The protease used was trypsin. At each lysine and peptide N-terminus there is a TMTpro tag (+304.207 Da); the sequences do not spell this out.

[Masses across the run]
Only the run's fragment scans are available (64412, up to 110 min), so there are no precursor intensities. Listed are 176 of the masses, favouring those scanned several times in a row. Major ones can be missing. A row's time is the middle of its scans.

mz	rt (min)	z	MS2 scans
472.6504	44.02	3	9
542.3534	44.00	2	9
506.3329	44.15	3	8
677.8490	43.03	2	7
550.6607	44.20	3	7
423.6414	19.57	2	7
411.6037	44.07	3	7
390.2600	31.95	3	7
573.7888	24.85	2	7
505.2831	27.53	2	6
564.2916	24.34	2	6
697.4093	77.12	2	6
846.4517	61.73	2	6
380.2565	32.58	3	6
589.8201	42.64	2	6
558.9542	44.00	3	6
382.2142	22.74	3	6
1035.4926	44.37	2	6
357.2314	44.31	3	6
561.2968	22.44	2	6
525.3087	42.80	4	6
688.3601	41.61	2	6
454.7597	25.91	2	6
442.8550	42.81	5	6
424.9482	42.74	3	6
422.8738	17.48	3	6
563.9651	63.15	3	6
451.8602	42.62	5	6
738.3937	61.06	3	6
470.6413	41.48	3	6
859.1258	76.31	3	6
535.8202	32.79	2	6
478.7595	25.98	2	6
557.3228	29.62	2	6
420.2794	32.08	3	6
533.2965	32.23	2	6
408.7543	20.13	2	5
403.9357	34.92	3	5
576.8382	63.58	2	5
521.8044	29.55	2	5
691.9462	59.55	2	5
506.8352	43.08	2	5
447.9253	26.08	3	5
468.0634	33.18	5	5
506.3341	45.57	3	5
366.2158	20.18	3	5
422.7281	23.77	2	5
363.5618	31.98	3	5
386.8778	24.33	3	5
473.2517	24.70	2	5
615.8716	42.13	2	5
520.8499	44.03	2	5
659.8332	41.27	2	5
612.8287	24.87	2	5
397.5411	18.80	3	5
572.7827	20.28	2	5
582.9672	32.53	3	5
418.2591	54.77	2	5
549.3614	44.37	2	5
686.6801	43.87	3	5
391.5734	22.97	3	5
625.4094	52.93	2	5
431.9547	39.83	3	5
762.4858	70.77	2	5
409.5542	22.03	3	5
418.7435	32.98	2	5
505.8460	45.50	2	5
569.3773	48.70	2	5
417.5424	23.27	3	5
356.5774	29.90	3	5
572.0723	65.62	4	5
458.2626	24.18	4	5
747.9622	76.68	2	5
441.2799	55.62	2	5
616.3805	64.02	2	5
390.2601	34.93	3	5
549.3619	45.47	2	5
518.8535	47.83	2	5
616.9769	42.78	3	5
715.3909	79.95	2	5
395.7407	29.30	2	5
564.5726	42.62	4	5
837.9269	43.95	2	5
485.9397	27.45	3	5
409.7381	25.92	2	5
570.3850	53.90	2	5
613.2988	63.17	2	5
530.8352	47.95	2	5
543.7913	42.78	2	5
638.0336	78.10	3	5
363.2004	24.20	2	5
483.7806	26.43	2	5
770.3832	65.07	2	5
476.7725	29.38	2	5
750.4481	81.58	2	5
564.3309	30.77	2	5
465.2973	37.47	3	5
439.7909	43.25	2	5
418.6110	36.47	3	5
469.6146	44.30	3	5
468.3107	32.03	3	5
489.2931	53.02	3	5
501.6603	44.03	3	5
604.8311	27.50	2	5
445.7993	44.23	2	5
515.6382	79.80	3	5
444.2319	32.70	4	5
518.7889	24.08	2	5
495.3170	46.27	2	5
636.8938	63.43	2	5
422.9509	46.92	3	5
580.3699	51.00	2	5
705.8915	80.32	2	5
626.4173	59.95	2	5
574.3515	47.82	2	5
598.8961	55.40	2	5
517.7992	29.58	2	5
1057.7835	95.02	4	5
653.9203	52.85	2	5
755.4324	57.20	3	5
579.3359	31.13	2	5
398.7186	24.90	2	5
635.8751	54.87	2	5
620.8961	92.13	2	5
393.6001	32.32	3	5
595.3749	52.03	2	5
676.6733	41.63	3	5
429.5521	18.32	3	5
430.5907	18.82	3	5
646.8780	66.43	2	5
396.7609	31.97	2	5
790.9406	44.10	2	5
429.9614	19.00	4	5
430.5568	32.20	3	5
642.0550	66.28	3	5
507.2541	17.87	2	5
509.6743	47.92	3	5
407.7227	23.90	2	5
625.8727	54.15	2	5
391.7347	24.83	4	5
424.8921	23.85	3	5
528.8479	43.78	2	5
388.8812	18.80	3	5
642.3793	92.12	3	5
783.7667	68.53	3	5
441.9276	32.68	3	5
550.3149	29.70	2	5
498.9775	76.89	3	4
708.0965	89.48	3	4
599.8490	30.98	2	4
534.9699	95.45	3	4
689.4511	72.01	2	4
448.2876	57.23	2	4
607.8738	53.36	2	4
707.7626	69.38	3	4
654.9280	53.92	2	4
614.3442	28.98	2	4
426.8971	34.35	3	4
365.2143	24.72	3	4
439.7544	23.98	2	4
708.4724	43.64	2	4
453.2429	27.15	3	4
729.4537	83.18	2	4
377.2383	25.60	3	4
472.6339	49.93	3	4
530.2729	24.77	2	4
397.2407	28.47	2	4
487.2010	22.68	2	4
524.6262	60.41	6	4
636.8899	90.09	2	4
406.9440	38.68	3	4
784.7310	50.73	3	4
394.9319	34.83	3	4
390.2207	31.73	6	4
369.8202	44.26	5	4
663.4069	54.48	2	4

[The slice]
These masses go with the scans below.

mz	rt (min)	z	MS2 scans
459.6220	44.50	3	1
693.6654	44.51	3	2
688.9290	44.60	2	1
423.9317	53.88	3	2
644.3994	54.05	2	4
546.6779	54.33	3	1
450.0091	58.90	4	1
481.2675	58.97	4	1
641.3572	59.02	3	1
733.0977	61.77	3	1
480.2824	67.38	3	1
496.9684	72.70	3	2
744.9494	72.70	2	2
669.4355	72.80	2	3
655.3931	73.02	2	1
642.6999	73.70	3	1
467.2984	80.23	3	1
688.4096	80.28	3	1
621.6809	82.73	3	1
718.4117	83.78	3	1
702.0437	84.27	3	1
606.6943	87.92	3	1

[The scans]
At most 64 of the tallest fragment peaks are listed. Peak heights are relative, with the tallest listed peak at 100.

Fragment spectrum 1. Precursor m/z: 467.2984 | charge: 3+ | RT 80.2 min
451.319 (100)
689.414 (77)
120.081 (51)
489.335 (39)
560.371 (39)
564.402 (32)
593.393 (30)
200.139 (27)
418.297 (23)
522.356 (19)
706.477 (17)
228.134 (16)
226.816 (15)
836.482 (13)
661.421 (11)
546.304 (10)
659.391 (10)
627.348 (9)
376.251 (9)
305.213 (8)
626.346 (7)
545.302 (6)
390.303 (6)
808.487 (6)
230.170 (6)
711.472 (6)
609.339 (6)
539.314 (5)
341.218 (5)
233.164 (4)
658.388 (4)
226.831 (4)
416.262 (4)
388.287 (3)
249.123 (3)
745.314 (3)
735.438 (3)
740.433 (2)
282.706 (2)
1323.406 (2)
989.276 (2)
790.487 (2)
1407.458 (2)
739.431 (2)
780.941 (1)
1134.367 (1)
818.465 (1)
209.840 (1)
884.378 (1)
Explained peaks: y1 at 451.319; b4 at 689.414; immonium F at 120.081; b2 at 489.335; b3 at 560.371; y2 at 564.402; b1 at 418.297; b5 at 836.482; a4 at 661.421; intact tag at 305.213; a1 at 390.303; a5 at 808.487; y3 at 711.472; y2++ at 282.706; b5-H2O at 818.465
Assignment: LAAEFLK (98%)
Likely also present: AYSLLEQLR/3 at m/z 466.28, with y3 at 416.262; b2 at 539.314; y4 at 545.302; b3 at 626.346; y5 at 658.388; b4 at 739.431

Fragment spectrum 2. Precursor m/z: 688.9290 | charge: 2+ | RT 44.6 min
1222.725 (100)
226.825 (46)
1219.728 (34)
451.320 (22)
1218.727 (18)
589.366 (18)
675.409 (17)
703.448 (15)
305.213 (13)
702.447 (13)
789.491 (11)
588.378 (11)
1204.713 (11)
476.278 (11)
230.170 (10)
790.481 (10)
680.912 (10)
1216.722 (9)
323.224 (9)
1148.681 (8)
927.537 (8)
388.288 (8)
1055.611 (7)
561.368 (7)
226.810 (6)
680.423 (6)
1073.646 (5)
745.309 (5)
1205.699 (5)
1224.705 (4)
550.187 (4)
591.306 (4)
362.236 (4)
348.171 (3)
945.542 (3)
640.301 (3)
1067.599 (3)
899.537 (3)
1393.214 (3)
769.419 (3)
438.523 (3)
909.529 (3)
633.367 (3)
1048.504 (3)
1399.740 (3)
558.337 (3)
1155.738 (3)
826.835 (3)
Explained peaks: y1 at 451.320; b3 at 589.366; y3 at 675.409; intact tag at 305.213; b4 at 702.447; y2 at 588.378; b2 at 476.278; a3 at 561.368; b1 at 362.236
Assignment: GNLISHK (99%)

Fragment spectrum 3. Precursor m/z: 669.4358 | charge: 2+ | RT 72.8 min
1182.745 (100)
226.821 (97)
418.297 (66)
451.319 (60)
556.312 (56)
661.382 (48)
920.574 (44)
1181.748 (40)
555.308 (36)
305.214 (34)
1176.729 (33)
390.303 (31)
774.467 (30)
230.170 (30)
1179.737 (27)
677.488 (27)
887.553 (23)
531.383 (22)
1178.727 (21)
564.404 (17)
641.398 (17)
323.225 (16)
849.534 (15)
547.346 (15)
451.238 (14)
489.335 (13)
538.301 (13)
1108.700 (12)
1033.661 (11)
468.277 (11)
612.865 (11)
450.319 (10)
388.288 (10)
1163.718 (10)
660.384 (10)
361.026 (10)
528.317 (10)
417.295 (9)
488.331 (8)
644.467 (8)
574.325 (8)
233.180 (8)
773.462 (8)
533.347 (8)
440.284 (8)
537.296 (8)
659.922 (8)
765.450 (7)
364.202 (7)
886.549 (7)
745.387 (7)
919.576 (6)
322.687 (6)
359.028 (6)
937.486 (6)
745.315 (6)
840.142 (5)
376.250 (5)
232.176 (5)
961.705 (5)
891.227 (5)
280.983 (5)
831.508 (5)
Explained peaks: b1 at 418.297; y1 at 451.319; b4 at 661.382; y6 at 920.574; intact tag at 305.214; a1 at 390.303; b5 at 774.467; y3 at 677.488; b6 at 887.553; y2 at 564.404; y5 at 849.534; b2 at 489.335
Assignment: IAGDLLK (90%)

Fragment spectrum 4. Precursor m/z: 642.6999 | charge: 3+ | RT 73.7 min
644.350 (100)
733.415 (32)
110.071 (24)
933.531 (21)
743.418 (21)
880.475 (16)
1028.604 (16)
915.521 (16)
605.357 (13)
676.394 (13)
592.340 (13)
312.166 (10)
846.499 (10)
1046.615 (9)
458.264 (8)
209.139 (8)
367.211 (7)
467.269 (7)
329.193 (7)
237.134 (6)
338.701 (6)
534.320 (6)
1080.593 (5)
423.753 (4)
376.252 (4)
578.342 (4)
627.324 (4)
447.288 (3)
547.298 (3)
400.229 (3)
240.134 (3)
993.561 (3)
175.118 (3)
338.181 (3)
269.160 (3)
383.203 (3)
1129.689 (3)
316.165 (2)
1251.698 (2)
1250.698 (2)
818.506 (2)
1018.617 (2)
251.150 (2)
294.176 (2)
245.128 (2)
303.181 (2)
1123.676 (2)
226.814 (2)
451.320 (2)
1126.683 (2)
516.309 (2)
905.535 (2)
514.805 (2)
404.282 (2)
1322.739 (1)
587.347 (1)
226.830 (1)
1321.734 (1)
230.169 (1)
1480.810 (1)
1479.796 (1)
Explained peaks: y6 at 644.350; b6 at 733.415; immonium H at 110.071; b8 at 933.531; y7 at 743.418; y8 at 880.475; b9-H2O at 1028.604; b8-H2O at 915.521; b4 at 605.357; b5 at 676.394; b10++ at 592.340; y3-NH3 at 312.166; b7 at 846.499; b9 at 1046.615; internal-HV-CO at 209.139; y3 at 329.193; internal-HV at 237.134; b3 at 534.320; y10 at 1080.593; b1 at 376.252; y6-NH3 at 627.324; b2 at 447.288; y5 at 547.298; y4 at 400.229; y9 at 993.561; y1 at 175.118; internal-SIH at 338.181; y4-NH3 at 383.203; internal-PFA at 316.165; y12 13C at 1251.698; y12 at 1250.698; a7 at 818.506; a9 at 1018.617; internal-IH at 251.150; internal-PF at 245.128; b3-H2O at 516.309; a8 at 905.535; y13 13C at 1322.739; b4-H2O at 587.347; y13 at 1321.734; y15 13C at 1480.810; y15 at 1479.796
Assignment: AASAAGLSIHVPFAPGR (99%)

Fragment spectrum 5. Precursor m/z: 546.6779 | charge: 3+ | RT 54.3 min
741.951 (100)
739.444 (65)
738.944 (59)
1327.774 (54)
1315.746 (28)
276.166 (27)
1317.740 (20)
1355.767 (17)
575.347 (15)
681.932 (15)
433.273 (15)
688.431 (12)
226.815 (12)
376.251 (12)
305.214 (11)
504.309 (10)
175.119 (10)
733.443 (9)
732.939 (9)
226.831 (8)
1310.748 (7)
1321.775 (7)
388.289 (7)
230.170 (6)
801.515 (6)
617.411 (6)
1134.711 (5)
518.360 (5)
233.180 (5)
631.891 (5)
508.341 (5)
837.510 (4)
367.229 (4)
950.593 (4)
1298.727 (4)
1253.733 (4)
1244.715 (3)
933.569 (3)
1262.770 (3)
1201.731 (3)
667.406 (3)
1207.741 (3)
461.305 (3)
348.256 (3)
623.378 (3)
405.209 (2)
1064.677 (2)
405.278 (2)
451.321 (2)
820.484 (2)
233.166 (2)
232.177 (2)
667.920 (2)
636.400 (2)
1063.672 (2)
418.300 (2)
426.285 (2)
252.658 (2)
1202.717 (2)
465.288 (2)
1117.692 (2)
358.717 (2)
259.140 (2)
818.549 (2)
Explained peaks: y2 at 276.166; b3 at 575.347; b7++ at 681.932; b4 at 688.431; b1 at 376.251; intact tag at 305.214; b2 at 504.309; y1 at 175.119; b5 at 801.515; b6++ at 617.411; y7 at 1134.711; y8++ at 631.891; y4 at 837.510; y5 at 950.593; y5-NH3 at 933.569; y8 at 1262.770; a1 at 348.256; y8-NH3++ at 623.378; y3 at 405.209; y6 13C at 1064.677; y4-NH3 at 820.484; y6 at 1063.672; y7-NH3 at 1117.692; y2-NH3 at 259.140
Assignment: AQALLKETR (99%)

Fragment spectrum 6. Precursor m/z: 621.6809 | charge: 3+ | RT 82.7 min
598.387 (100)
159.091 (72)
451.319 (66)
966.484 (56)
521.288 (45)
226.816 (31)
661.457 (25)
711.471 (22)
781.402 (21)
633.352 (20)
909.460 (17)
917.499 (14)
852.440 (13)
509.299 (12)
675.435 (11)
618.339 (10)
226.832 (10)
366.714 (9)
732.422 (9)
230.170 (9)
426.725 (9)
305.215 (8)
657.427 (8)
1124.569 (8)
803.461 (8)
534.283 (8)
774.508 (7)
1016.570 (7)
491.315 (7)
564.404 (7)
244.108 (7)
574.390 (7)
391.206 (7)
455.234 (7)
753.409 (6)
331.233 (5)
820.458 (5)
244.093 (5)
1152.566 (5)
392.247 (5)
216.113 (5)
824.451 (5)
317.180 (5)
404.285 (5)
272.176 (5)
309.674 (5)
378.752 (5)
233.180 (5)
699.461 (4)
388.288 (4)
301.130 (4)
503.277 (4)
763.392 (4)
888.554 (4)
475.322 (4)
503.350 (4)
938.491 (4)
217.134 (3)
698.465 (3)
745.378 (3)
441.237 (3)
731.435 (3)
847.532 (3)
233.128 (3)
Explained peaks: y2 at 598.387; immonium W at 159.091; y1 at 451.319; b7 at 966.484; b2 at 521.288; y3 at 711.471; b4 at 781.402; b6 at 909.460; b5 at 852.440; b3 at 618.339; intact tag at 305.215; a8 at 1124.569; internal-GW at 244.108; a4 at 753.409; b8 at 1152.566; b1 at 392.247; internal-GW-CO at 216.113; internal-GGW at 301.130; b2-H2O at 503.277; b4-H2O at 763.392; a7 at 938.491
Assignment: SEPYAGGWIFK (99%)

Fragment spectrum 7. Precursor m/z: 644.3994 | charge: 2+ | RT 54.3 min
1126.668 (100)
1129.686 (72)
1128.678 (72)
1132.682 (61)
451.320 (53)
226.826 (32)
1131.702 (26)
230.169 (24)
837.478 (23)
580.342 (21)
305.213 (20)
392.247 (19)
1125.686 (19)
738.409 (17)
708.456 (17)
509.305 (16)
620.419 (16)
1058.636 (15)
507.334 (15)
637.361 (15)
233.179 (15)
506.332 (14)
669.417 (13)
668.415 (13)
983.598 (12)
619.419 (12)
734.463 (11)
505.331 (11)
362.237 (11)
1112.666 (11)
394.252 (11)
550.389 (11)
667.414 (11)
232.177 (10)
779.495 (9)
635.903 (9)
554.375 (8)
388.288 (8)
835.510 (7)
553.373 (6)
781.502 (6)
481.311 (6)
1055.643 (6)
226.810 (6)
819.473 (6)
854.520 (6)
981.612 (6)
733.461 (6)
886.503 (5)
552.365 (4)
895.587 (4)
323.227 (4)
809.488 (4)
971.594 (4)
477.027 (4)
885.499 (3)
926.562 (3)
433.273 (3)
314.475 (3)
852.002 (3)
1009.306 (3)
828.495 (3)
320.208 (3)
Explained peaks: y1 at 451.320; b6 at 837.478; b3 at 580.342; intact tag at 305.213; b5 at 738.409; y4 at 708.456; b2 at 509.305; b4 at 637.361; b1 at 362.237; y2 at 550.389; y5 at 779.495; a2 at 481.311; b6-H2O at 819.473; a6 at 809.488; y6 at 926.562
Assignment: GFAGTVK (99%)

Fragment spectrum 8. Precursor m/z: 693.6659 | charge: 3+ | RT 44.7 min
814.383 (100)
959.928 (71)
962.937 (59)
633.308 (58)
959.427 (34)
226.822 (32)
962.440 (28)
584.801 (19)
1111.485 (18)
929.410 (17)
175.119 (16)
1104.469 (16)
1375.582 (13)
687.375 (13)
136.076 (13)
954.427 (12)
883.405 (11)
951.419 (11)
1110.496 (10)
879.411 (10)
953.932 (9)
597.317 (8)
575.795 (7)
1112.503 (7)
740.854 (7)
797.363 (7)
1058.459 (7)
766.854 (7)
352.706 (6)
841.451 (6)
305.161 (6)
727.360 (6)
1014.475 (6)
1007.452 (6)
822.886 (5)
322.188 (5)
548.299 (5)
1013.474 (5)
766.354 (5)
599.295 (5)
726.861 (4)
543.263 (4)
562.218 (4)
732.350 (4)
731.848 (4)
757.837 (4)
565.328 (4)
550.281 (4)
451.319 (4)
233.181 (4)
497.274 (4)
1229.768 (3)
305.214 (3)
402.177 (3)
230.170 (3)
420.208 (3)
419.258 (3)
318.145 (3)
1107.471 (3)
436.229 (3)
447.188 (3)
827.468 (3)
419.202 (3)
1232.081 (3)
Explained peaks: y7 at 814.383; b8++ at 633.308; y8 at 929.410; y1 at 175.119; y12 at 1375.582; b3-NH3 at 687.375; immonium Y at 136.076; b13++ at 879.411; b7++ at 575.795; b11++ at 740.854; y7-NH3 at 797.363; y9 at 1058.459; y13++ 13C at 766.854; b3++ at 352.706; b5-NH3 at 841.451; y2-NH3 at 305.161; y2 at 322.188; b2 at 548.299; y13++ at 766.354; y4 at 599.295; internal-PGYEN[Deamidated] at 562.218; b11-NH3++ at 732.350; b11-H2O++ at 731.848; y13-NH3++ at 757.837; intact tag at 305.214; b1 at 419.258; internal-PGY at 318.145; y3 at 436.229; internal-PGYE at 447.188; y3-NH3 at 419.202
Assignment: NERPGYEN[Deamidated]GGTYNFR (99%)

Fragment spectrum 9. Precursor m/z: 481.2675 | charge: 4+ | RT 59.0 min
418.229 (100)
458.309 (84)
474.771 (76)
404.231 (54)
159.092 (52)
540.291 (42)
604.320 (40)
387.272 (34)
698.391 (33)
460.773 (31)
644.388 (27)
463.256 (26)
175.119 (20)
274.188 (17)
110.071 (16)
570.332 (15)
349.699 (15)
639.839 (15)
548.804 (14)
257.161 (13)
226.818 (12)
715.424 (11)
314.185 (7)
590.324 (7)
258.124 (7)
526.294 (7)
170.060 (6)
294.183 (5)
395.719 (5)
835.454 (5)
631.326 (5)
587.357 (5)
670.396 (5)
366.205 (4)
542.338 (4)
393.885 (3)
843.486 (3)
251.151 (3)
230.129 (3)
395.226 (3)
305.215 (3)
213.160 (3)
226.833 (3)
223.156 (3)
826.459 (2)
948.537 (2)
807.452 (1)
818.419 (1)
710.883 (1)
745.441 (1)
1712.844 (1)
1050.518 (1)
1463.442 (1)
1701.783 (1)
Explained peaks: b4++ at 418.229; y4 at 458.309; b5++ at 474.771; immonium W at 159.092; b6++ at 540.291; b7++ at 604.320; y3 at 387.272; b3 at 698.391; y5 at 644.388; y1 at 175.119; y2 at 274.188; immonium H at 110.071; b2 at 570.332; b3++ at 349.699; b8++ at 639.839; y2-NH3 at 257.161; y6 at 715.424; y5-NH3++ at 314.185; internal-AW at 258.124; b4 at 835.454; b8-NH3++ at 631.326; a3 at 670.396; a2 at 542.338; y7 at 843.486; internal-HL at 251.151; internal-AW-CO at 230.129; intact tag at 305.215; internal-IV at 213.160; internal-HL-CO at 223.156; y7-NH3 at 826.459; b5 at 948.537; a4 at 807.452; b4-NH3 at 818.419
Assignment: QHQHLMQAWAIVR (99%)

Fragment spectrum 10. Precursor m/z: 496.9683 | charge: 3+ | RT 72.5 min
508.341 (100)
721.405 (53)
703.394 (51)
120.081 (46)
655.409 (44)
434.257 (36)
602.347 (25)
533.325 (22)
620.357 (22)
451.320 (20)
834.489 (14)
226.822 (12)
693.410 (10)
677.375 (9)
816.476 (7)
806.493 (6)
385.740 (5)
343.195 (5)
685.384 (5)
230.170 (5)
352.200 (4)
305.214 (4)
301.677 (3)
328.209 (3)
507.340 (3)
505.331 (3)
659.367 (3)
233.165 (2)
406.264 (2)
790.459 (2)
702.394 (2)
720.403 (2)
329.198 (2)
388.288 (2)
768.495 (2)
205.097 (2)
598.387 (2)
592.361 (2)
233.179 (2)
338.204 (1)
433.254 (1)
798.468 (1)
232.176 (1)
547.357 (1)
Explained peaks: y2 at 508.341; b4 at 721.405; b4-H2O at 703.394; immonium F at 120.081; y3 at 655.409; b1 at 434.257; b3-H2O at 602.347; b2 at 533.325; b3 at 620.357; y1 at 451.320; b5 at 834.489; a4 at 693.410; b5-H2O at 816.476; a5 at 806.493; intact tag at 305.214; y3++ at 328.209; a2 at 505.331; a1 at 406.264; y4 at 768.495; internal-FG at 205.097; a3 at 592.361
Assignment: EVSTLFGK (99%)

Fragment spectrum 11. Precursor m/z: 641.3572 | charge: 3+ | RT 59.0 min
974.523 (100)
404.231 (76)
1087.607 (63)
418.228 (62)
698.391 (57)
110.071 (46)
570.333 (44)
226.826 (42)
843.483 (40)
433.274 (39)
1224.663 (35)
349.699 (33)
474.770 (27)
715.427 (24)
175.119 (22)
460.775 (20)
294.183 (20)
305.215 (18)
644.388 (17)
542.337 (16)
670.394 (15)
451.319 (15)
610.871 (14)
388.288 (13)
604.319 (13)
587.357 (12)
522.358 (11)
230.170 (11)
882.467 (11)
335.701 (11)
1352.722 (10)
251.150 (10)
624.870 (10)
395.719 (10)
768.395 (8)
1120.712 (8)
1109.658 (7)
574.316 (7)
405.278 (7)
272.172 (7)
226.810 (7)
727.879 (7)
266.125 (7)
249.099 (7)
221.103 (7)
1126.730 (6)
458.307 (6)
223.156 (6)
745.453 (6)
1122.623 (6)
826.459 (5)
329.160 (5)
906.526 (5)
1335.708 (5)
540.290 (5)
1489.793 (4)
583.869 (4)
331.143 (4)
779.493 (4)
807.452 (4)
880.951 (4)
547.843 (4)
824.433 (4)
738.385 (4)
Same neutral mass as scan 9, in a different charge state and at about the same time. The peaks in common include that scan's b5++, b6++, b7++, y1, y4, y5, y6 and y7.
Explained peaks: y8 at 974.523; y9 at 1087.607; b4++ at 418.228; b3 at 698.391; immonium H at 110.071; b2 at 570.333; y7 at 843.483; b1 at 433.274; y10 at 1224.663; b3++ at 349.699; b5++ at 474.770; y6 at 715.427; y1 at 175.119; intact tag at 305.215; y5 at 644.388; a2 at 542.337; a3 at 670.394; b7++ at 604.319; y11 at 1352.722; internal-HL at 251.150; b10++ at 768.395; a1 at 405.278; internal-HQ at 266.125; y4 at 458.307; internal-HL-CO at 223.156; y7-NH3 at 826.459; internal-AWA at 329.160; y11-NH3 at 1335.708; b6++ at 540.290; y12 at 1489.793; internal-MQA at 331.143
Assignment: QHQHLMQAWAIVR (99%)

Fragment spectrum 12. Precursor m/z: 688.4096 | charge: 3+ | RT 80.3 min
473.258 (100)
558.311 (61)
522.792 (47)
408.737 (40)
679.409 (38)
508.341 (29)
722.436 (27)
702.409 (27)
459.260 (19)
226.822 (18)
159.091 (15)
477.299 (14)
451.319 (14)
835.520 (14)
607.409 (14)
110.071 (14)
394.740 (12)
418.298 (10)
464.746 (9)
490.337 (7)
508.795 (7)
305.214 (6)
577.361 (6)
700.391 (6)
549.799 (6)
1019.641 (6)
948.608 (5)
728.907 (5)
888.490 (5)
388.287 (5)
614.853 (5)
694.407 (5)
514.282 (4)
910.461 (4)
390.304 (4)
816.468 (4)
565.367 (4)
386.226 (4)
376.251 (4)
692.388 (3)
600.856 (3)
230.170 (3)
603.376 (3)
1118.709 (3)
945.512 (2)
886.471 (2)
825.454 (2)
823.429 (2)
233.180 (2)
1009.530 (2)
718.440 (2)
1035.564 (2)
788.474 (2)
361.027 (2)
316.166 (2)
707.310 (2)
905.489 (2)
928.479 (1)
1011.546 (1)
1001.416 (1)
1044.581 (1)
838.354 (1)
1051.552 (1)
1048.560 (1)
Explained peaks: b5++ at 473.258; b7++ at 558.311; b6++ at 522.792; b4++ at 408.737; b3 at 679.409; y2 at 508.341; y4 at 722.436; y1 at 451.319; y5 at 835.520; y3 at 607.409; immonium H at 110.071; b1 at 418.298; b5-NH3++ at 464.746; intact tag at 305.214; b7-NH3++ at 549.799; y7 at 1019.641; y6 at 948.608; b10++ at 728.907; b8++ at 614.853; b6-NH3++ at 514.282; a1 at 390.304; b4 at 816.468; b2 at 565.367; y8 at 1118.709; b5 at 945.512; a4 at 788.474; b5-NH3 at 928.479; b6 at 1044.581
Assignment: IFNHEVALIDVGK (99%)

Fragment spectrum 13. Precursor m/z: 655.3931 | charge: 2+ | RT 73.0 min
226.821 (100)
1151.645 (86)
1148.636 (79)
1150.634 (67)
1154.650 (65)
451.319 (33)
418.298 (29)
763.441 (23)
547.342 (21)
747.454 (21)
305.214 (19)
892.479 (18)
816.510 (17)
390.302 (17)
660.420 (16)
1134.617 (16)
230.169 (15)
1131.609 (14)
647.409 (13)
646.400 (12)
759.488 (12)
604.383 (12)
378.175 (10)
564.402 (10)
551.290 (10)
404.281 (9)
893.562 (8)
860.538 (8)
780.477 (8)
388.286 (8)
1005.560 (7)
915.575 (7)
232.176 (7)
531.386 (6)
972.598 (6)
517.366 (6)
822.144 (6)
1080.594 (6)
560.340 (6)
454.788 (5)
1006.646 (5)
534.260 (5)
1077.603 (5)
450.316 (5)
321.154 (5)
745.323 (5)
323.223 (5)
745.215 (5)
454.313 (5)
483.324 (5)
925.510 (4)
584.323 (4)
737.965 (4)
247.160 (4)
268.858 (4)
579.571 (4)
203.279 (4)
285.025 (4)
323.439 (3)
Explained peaks: b1 at 418.298; b4 at 747.454; intact tag at 305.214; y7 at 892.479; a1 at 390.302; b3 at 646.400; b5 at 860.538; b2 at 517.366
Assignment: LVETLFQR (55%)

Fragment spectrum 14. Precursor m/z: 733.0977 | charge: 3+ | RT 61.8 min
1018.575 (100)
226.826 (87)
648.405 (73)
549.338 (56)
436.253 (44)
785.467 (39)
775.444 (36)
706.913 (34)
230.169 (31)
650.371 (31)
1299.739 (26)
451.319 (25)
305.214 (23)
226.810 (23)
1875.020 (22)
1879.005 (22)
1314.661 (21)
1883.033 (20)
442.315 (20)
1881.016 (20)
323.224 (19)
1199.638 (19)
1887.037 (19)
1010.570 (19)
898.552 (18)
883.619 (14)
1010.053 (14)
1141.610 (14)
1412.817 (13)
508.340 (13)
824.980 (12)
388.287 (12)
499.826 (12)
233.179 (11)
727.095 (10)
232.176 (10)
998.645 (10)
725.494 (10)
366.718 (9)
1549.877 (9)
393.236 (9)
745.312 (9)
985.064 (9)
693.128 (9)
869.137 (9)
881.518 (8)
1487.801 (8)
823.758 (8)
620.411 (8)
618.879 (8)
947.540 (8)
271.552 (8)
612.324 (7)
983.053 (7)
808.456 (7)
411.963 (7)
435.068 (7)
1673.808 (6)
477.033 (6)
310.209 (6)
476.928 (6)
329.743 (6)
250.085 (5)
Explained peaks: b3 at 648.405; b2 at 549.338; b1 at 436.253; b4 at 785.467; y8++ at 775.444; y7++ at 706.913; y6++ at 650.371; y6 at 1299.739; y1 at 451.319; intact tag at 305.214; b9 at 1314.661; y2++ at 442.315; b8 at 1199.638; b5 at 898.552; y2 at 883.619; y7 at 1412.817; y9++ at 824.980; y3++ at 499.826; precursor-H2O+++ at 727.095; y3 at 998.645; y8 at 1549.877; b4++ at 393.236; y10++ at 881.518; a3 at 620.411
Assignment: MLVHLGEDDKK (99%)

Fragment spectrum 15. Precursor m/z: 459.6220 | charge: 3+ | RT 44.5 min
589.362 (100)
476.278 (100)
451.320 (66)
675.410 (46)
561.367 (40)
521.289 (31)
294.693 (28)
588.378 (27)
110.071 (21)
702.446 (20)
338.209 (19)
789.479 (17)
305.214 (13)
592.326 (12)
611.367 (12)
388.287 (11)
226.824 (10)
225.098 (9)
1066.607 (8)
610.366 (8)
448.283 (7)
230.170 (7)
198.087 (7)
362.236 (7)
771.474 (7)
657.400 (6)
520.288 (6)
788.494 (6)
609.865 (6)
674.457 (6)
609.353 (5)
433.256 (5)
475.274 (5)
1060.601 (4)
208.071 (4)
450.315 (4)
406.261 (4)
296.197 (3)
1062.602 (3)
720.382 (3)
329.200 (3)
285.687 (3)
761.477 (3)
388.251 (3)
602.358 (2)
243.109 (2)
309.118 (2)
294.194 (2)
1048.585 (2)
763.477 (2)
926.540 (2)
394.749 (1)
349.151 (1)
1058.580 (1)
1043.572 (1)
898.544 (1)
The same neutral mass as scan 2, at another charge and at about the same time. The peaks in common include scan 2's b1, b2, b3, b4, y1, y2 and y3.
Explained peaks: b3 at 589.362; b2 at 476.278; y1 at 451.320; y3 at 675.410; a3 at 561.367; y2++ at 294.693; y2 at 588.378; immonium H at 110.071; b4 at 702.446; y3++ at 338.209; b5 at 789.479; intact tag at 305.214; internal-SH at 225.098; a2 at 448.283; b1 at 362.236; b5-H2O at 771.474; y3-H2O at 657.400; y4 at 788.494; y3-H2O++ at 329.200; b6 at 926.540; y4++ at 394.749; a6 at 898.544
Assignment: GNLISHK (99%)

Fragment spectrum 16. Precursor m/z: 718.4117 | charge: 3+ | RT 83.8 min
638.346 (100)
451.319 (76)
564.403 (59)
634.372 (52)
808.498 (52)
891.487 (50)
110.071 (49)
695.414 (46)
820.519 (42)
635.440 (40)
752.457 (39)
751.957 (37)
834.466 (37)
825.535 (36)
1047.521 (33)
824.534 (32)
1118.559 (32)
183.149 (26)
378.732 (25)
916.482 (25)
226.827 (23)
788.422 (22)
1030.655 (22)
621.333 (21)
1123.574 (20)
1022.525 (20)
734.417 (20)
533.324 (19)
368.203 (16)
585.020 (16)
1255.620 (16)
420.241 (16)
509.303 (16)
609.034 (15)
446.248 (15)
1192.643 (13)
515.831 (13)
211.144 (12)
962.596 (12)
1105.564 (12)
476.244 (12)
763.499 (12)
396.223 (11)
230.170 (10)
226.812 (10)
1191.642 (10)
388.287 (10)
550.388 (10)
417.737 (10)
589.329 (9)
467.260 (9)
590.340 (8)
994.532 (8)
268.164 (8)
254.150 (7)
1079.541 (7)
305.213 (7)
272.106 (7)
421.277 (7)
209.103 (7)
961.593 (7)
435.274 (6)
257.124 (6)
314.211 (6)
Explained peaks: b3 at 638.346; y1 at 451.319; y2 at 564.403; b6 at 891.487; y5 at 820.519; y3 at 635.440; b5 at 834.466; y7 at 1030.655; b8 at 1123.574; b7 at 1022.525; b2 at 509.303; y7++ at 515.831; b8-H2O at 1105.564; y4 at 763.499; internal-PIGQ at 396.223; internal-PIGQA at 467.260; a7 at 994.532; internal-PIG at 268.164; internal-PVG at 254.150; intact tag at 305.213; internal-GQA at 257.124
Assignment: GFEPVGMTPIGQALK (99%)
Likely also present: DLTPPKEILHAMQAQITAER/4 at m/z 718.41, with y4 at 476.244; b2 at 533.324; y5 at 589.329; b3 at 634.372; y7 at 788.422; y8 at 916.482; y9 at 1047.521; y10 at 1118.559; y11 at 1255.620

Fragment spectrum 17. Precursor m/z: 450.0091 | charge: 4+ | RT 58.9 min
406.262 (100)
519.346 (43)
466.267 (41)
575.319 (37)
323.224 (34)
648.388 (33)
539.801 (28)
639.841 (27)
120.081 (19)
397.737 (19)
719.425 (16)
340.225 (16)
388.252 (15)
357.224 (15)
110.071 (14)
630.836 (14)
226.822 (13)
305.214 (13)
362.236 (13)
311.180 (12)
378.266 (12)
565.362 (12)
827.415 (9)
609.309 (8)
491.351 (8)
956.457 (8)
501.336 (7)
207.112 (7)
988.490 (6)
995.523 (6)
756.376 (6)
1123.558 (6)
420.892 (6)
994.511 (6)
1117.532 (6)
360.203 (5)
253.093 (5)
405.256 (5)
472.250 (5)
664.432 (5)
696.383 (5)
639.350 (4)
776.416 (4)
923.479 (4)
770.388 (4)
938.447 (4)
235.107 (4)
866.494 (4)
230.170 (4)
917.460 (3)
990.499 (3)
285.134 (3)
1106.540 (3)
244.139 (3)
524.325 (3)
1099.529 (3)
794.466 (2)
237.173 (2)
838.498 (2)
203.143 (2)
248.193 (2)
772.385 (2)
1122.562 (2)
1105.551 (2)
Explained peaks: nothing assigned
Assignment: not identified

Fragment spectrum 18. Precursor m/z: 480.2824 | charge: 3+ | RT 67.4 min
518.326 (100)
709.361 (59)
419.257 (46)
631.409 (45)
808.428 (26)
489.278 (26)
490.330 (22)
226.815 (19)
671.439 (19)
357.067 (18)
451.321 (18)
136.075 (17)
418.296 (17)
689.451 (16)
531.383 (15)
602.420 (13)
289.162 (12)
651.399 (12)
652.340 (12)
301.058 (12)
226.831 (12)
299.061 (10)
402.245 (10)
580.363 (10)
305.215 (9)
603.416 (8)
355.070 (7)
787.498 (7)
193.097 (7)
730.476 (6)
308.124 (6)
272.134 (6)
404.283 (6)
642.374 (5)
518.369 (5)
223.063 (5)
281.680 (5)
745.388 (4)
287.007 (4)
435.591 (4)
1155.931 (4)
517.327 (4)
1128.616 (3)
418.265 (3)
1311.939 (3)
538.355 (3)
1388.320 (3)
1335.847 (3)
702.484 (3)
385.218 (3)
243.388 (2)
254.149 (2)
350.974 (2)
Explained peaks: b2 at 518.326; y7 at 709.361; b1 at 419.257; b3 at 631.409; y8 at 808.428; y5 at 489.278; a2 at 490.330; immonium Y at 136.075; y3 at 289.162; y6 at 652.340; y4 at 402.245; intact tag at 305.215; a3 at 603.416; b5 at 787.498; b4 at 730.476; internal-GYS at 308.124; y3-NH3 at 272.134; a4 at 702.484; y4-NH3 at 385.218
Assignment: NVLVGYSLGGR (99%)

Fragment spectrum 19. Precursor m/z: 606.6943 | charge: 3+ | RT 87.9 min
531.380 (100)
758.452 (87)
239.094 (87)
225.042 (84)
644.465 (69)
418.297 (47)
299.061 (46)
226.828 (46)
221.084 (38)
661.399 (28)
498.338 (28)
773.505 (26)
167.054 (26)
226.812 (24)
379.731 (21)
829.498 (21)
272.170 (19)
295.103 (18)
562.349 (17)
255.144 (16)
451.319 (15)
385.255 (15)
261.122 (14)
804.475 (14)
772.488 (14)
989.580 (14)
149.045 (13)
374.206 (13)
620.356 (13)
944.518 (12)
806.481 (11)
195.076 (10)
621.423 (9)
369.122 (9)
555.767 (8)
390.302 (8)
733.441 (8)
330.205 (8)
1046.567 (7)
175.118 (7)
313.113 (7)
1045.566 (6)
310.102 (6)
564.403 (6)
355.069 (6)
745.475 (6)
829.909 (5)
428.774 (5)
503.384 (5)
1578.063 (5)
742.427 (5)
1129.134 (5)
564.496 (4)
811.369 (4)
Explained peaks: b2 at 531.380; y6 at 758.452; b3 at 644.465; b1 at 418.297; y5 at 661.399; y4 at 498.338; b4 at 773.505; y6++ at 379.731; y7 at 829.498; y2 at 272.170; y2-NH3 at 255.144; y3 at 385.255; internal-PY at 261.122; b6 at 989.580; internal-PYL at 374.206; y8 at 944.518; a1 at 390.302; y9 13C at 1046.567; y1 at 175.118; y9 at 1045.566; a2 at 503.384
Assignment: LLIETDAPYLLPR (99%)

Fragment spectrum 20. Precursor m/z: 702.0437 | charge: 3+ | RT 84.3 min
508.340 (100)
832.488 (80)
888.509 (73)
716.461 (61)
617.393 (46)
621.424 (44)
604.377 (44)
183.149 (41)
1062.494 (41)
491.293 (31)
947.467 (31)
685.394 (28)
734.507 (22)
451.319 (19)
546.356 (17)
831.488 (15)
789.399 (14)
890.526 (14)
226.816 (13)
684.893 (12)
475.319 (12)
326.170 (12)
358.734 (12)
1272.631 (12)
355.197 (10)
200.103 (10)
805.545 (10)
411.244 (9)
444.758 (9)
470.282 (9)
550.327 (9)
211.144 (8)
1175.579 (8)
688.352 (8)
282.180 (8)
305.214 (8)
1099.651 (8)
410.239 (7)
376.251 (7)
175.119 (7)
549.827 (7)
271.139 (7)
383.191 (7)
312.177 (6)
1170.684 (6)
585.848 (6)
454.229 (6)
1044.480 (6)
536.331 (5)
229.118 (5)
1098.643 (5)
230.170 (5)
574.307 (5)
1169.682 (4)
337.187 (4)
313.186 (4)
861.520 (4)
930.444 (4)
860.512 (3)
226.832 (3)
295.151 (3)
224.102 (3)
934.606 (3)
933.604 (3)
Explained peaks: b4 at 832.488; b2 at 604.377; y9 at 1062.494; b1 at 491.293; y8 at 947.467; y6 at 789.399; internal-LDP at 326.170; y11 at 1272.631; y3 at 411.244; y10 at 1175.579; y5 at 688.352; intact tag at 305.214; y1 at 175.119; internal-PLDG at 383.191; y2 at 312.177; y9-H2O at 1044.480; y4 at 574.307; y8-NH3 at 930.444; y2-NH3 at 295.151
Assignment: WILDPLDGTTNYVHR (99%)

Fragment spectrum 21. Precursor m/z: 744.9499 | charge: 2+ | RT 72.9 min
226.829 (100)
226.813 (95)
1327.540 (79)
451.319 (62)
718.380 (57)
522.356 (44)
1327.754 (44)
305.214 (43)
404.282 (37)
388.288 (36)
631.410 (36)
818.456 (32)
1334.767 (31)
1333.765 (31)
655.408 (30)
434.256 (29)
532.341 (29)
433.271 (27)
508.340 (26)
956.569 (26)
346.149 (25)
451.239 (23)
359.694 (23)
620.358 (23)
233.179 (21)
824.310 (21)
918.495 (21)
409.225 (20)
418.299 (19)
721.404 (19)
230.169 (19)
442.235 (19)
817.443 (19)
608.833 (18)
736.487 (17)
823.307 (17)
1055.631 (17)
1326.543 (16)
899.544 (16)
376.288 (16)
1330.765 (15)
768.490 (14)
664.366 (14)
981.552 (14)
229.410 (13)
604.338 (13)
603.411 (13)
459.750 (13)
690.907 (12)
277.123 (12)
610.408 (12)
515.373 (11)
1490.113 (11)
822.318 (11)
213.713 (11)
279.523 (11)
Same neutral mass as scan 10, at another charge and at about the same time. Shared peaks include that scan's b1, b3, b4, y1, y2, y3 and y4.
Explained peaks: y1 at 451.319; intact tag at 305.214; y3 at 655.408; b1 at 434.256; y2 at 508.340; y6 at 956.569; b3 at 620.358; b4 at 721.404; y7 at 1055.631; y4 at 768.490; b6 at 981.552
Assignment: EVSTLFGK (99%)

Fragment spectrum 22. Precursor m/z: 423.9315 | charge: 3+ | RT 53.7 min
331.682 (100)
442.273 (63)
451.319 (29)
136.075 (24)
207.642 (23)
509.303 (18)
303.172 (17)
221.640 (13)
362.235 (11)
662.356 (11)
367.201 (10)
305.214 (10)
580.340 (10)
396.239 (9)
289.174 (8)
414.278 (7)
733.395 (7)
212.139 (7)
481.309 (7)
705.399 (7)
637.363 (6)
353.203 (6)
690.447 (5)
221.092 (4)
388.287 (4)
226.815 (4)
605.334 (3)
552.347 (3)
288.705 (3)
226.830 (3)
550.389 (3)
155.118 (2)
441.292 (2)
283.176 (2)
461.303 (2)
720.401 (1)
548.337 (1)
Relative to scan 7, this peptide measures about 18.01 Da lighter. Recurring here: that scan's b1, b2, b3, b4, y1 and y2. Moved by the same mass: scan 7's b5 to 720.401, y4 to 690.447.
Explained peaks: y1 at 451.319; b2 at 509.303; b1 at 362.235; intact tag at 305.214; b3 at 580.340; a2 at 481.309; b4 at 637.363; y4 at 690.447; a3 at 552.347; y2 at 550.389; b5 at 720.401
Assignment: GFAGT[Dehydrated]VK (90%)

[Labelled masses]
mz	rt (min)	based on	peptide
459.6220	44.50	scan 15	GNLISHK
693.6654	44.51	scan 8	NERPGYEN[Deamidated]GGTYNFR
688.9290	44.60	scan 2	GNLISHK
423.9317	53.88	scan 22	GFAGT[Dehydrated]VK
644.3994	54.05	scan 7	GFAGTVK
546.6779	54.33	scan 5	AQALLKETR
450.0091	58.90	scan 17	unlabelled
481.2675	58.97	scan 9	QHQHLMQAWAIVR
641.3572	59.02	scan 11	QHQHLMQAWAIVR
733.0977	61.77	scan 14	MLVHLGEDDKK
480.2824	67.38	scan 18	NVLVGYSLGGR
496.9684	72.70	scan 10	EVSTLFGK
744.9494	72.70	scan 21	EVSTLFGK
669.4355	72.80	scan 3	IAGDLLK
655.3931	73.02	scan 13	LVETLFQR (uncertain)
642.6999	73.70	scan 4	AASAAGLSIHVPFAPGR
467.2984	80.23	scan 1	LAAEFLK
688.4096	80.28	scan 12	IFNHEVALIDVGK
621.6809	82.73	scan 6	SEPYAGGWIFK
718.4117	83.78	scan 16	GFEPVGMTPIGQALK
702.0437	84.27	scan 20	WILDPLDGTTNYVHR
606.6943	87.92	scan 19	LLIETDAPYLLPR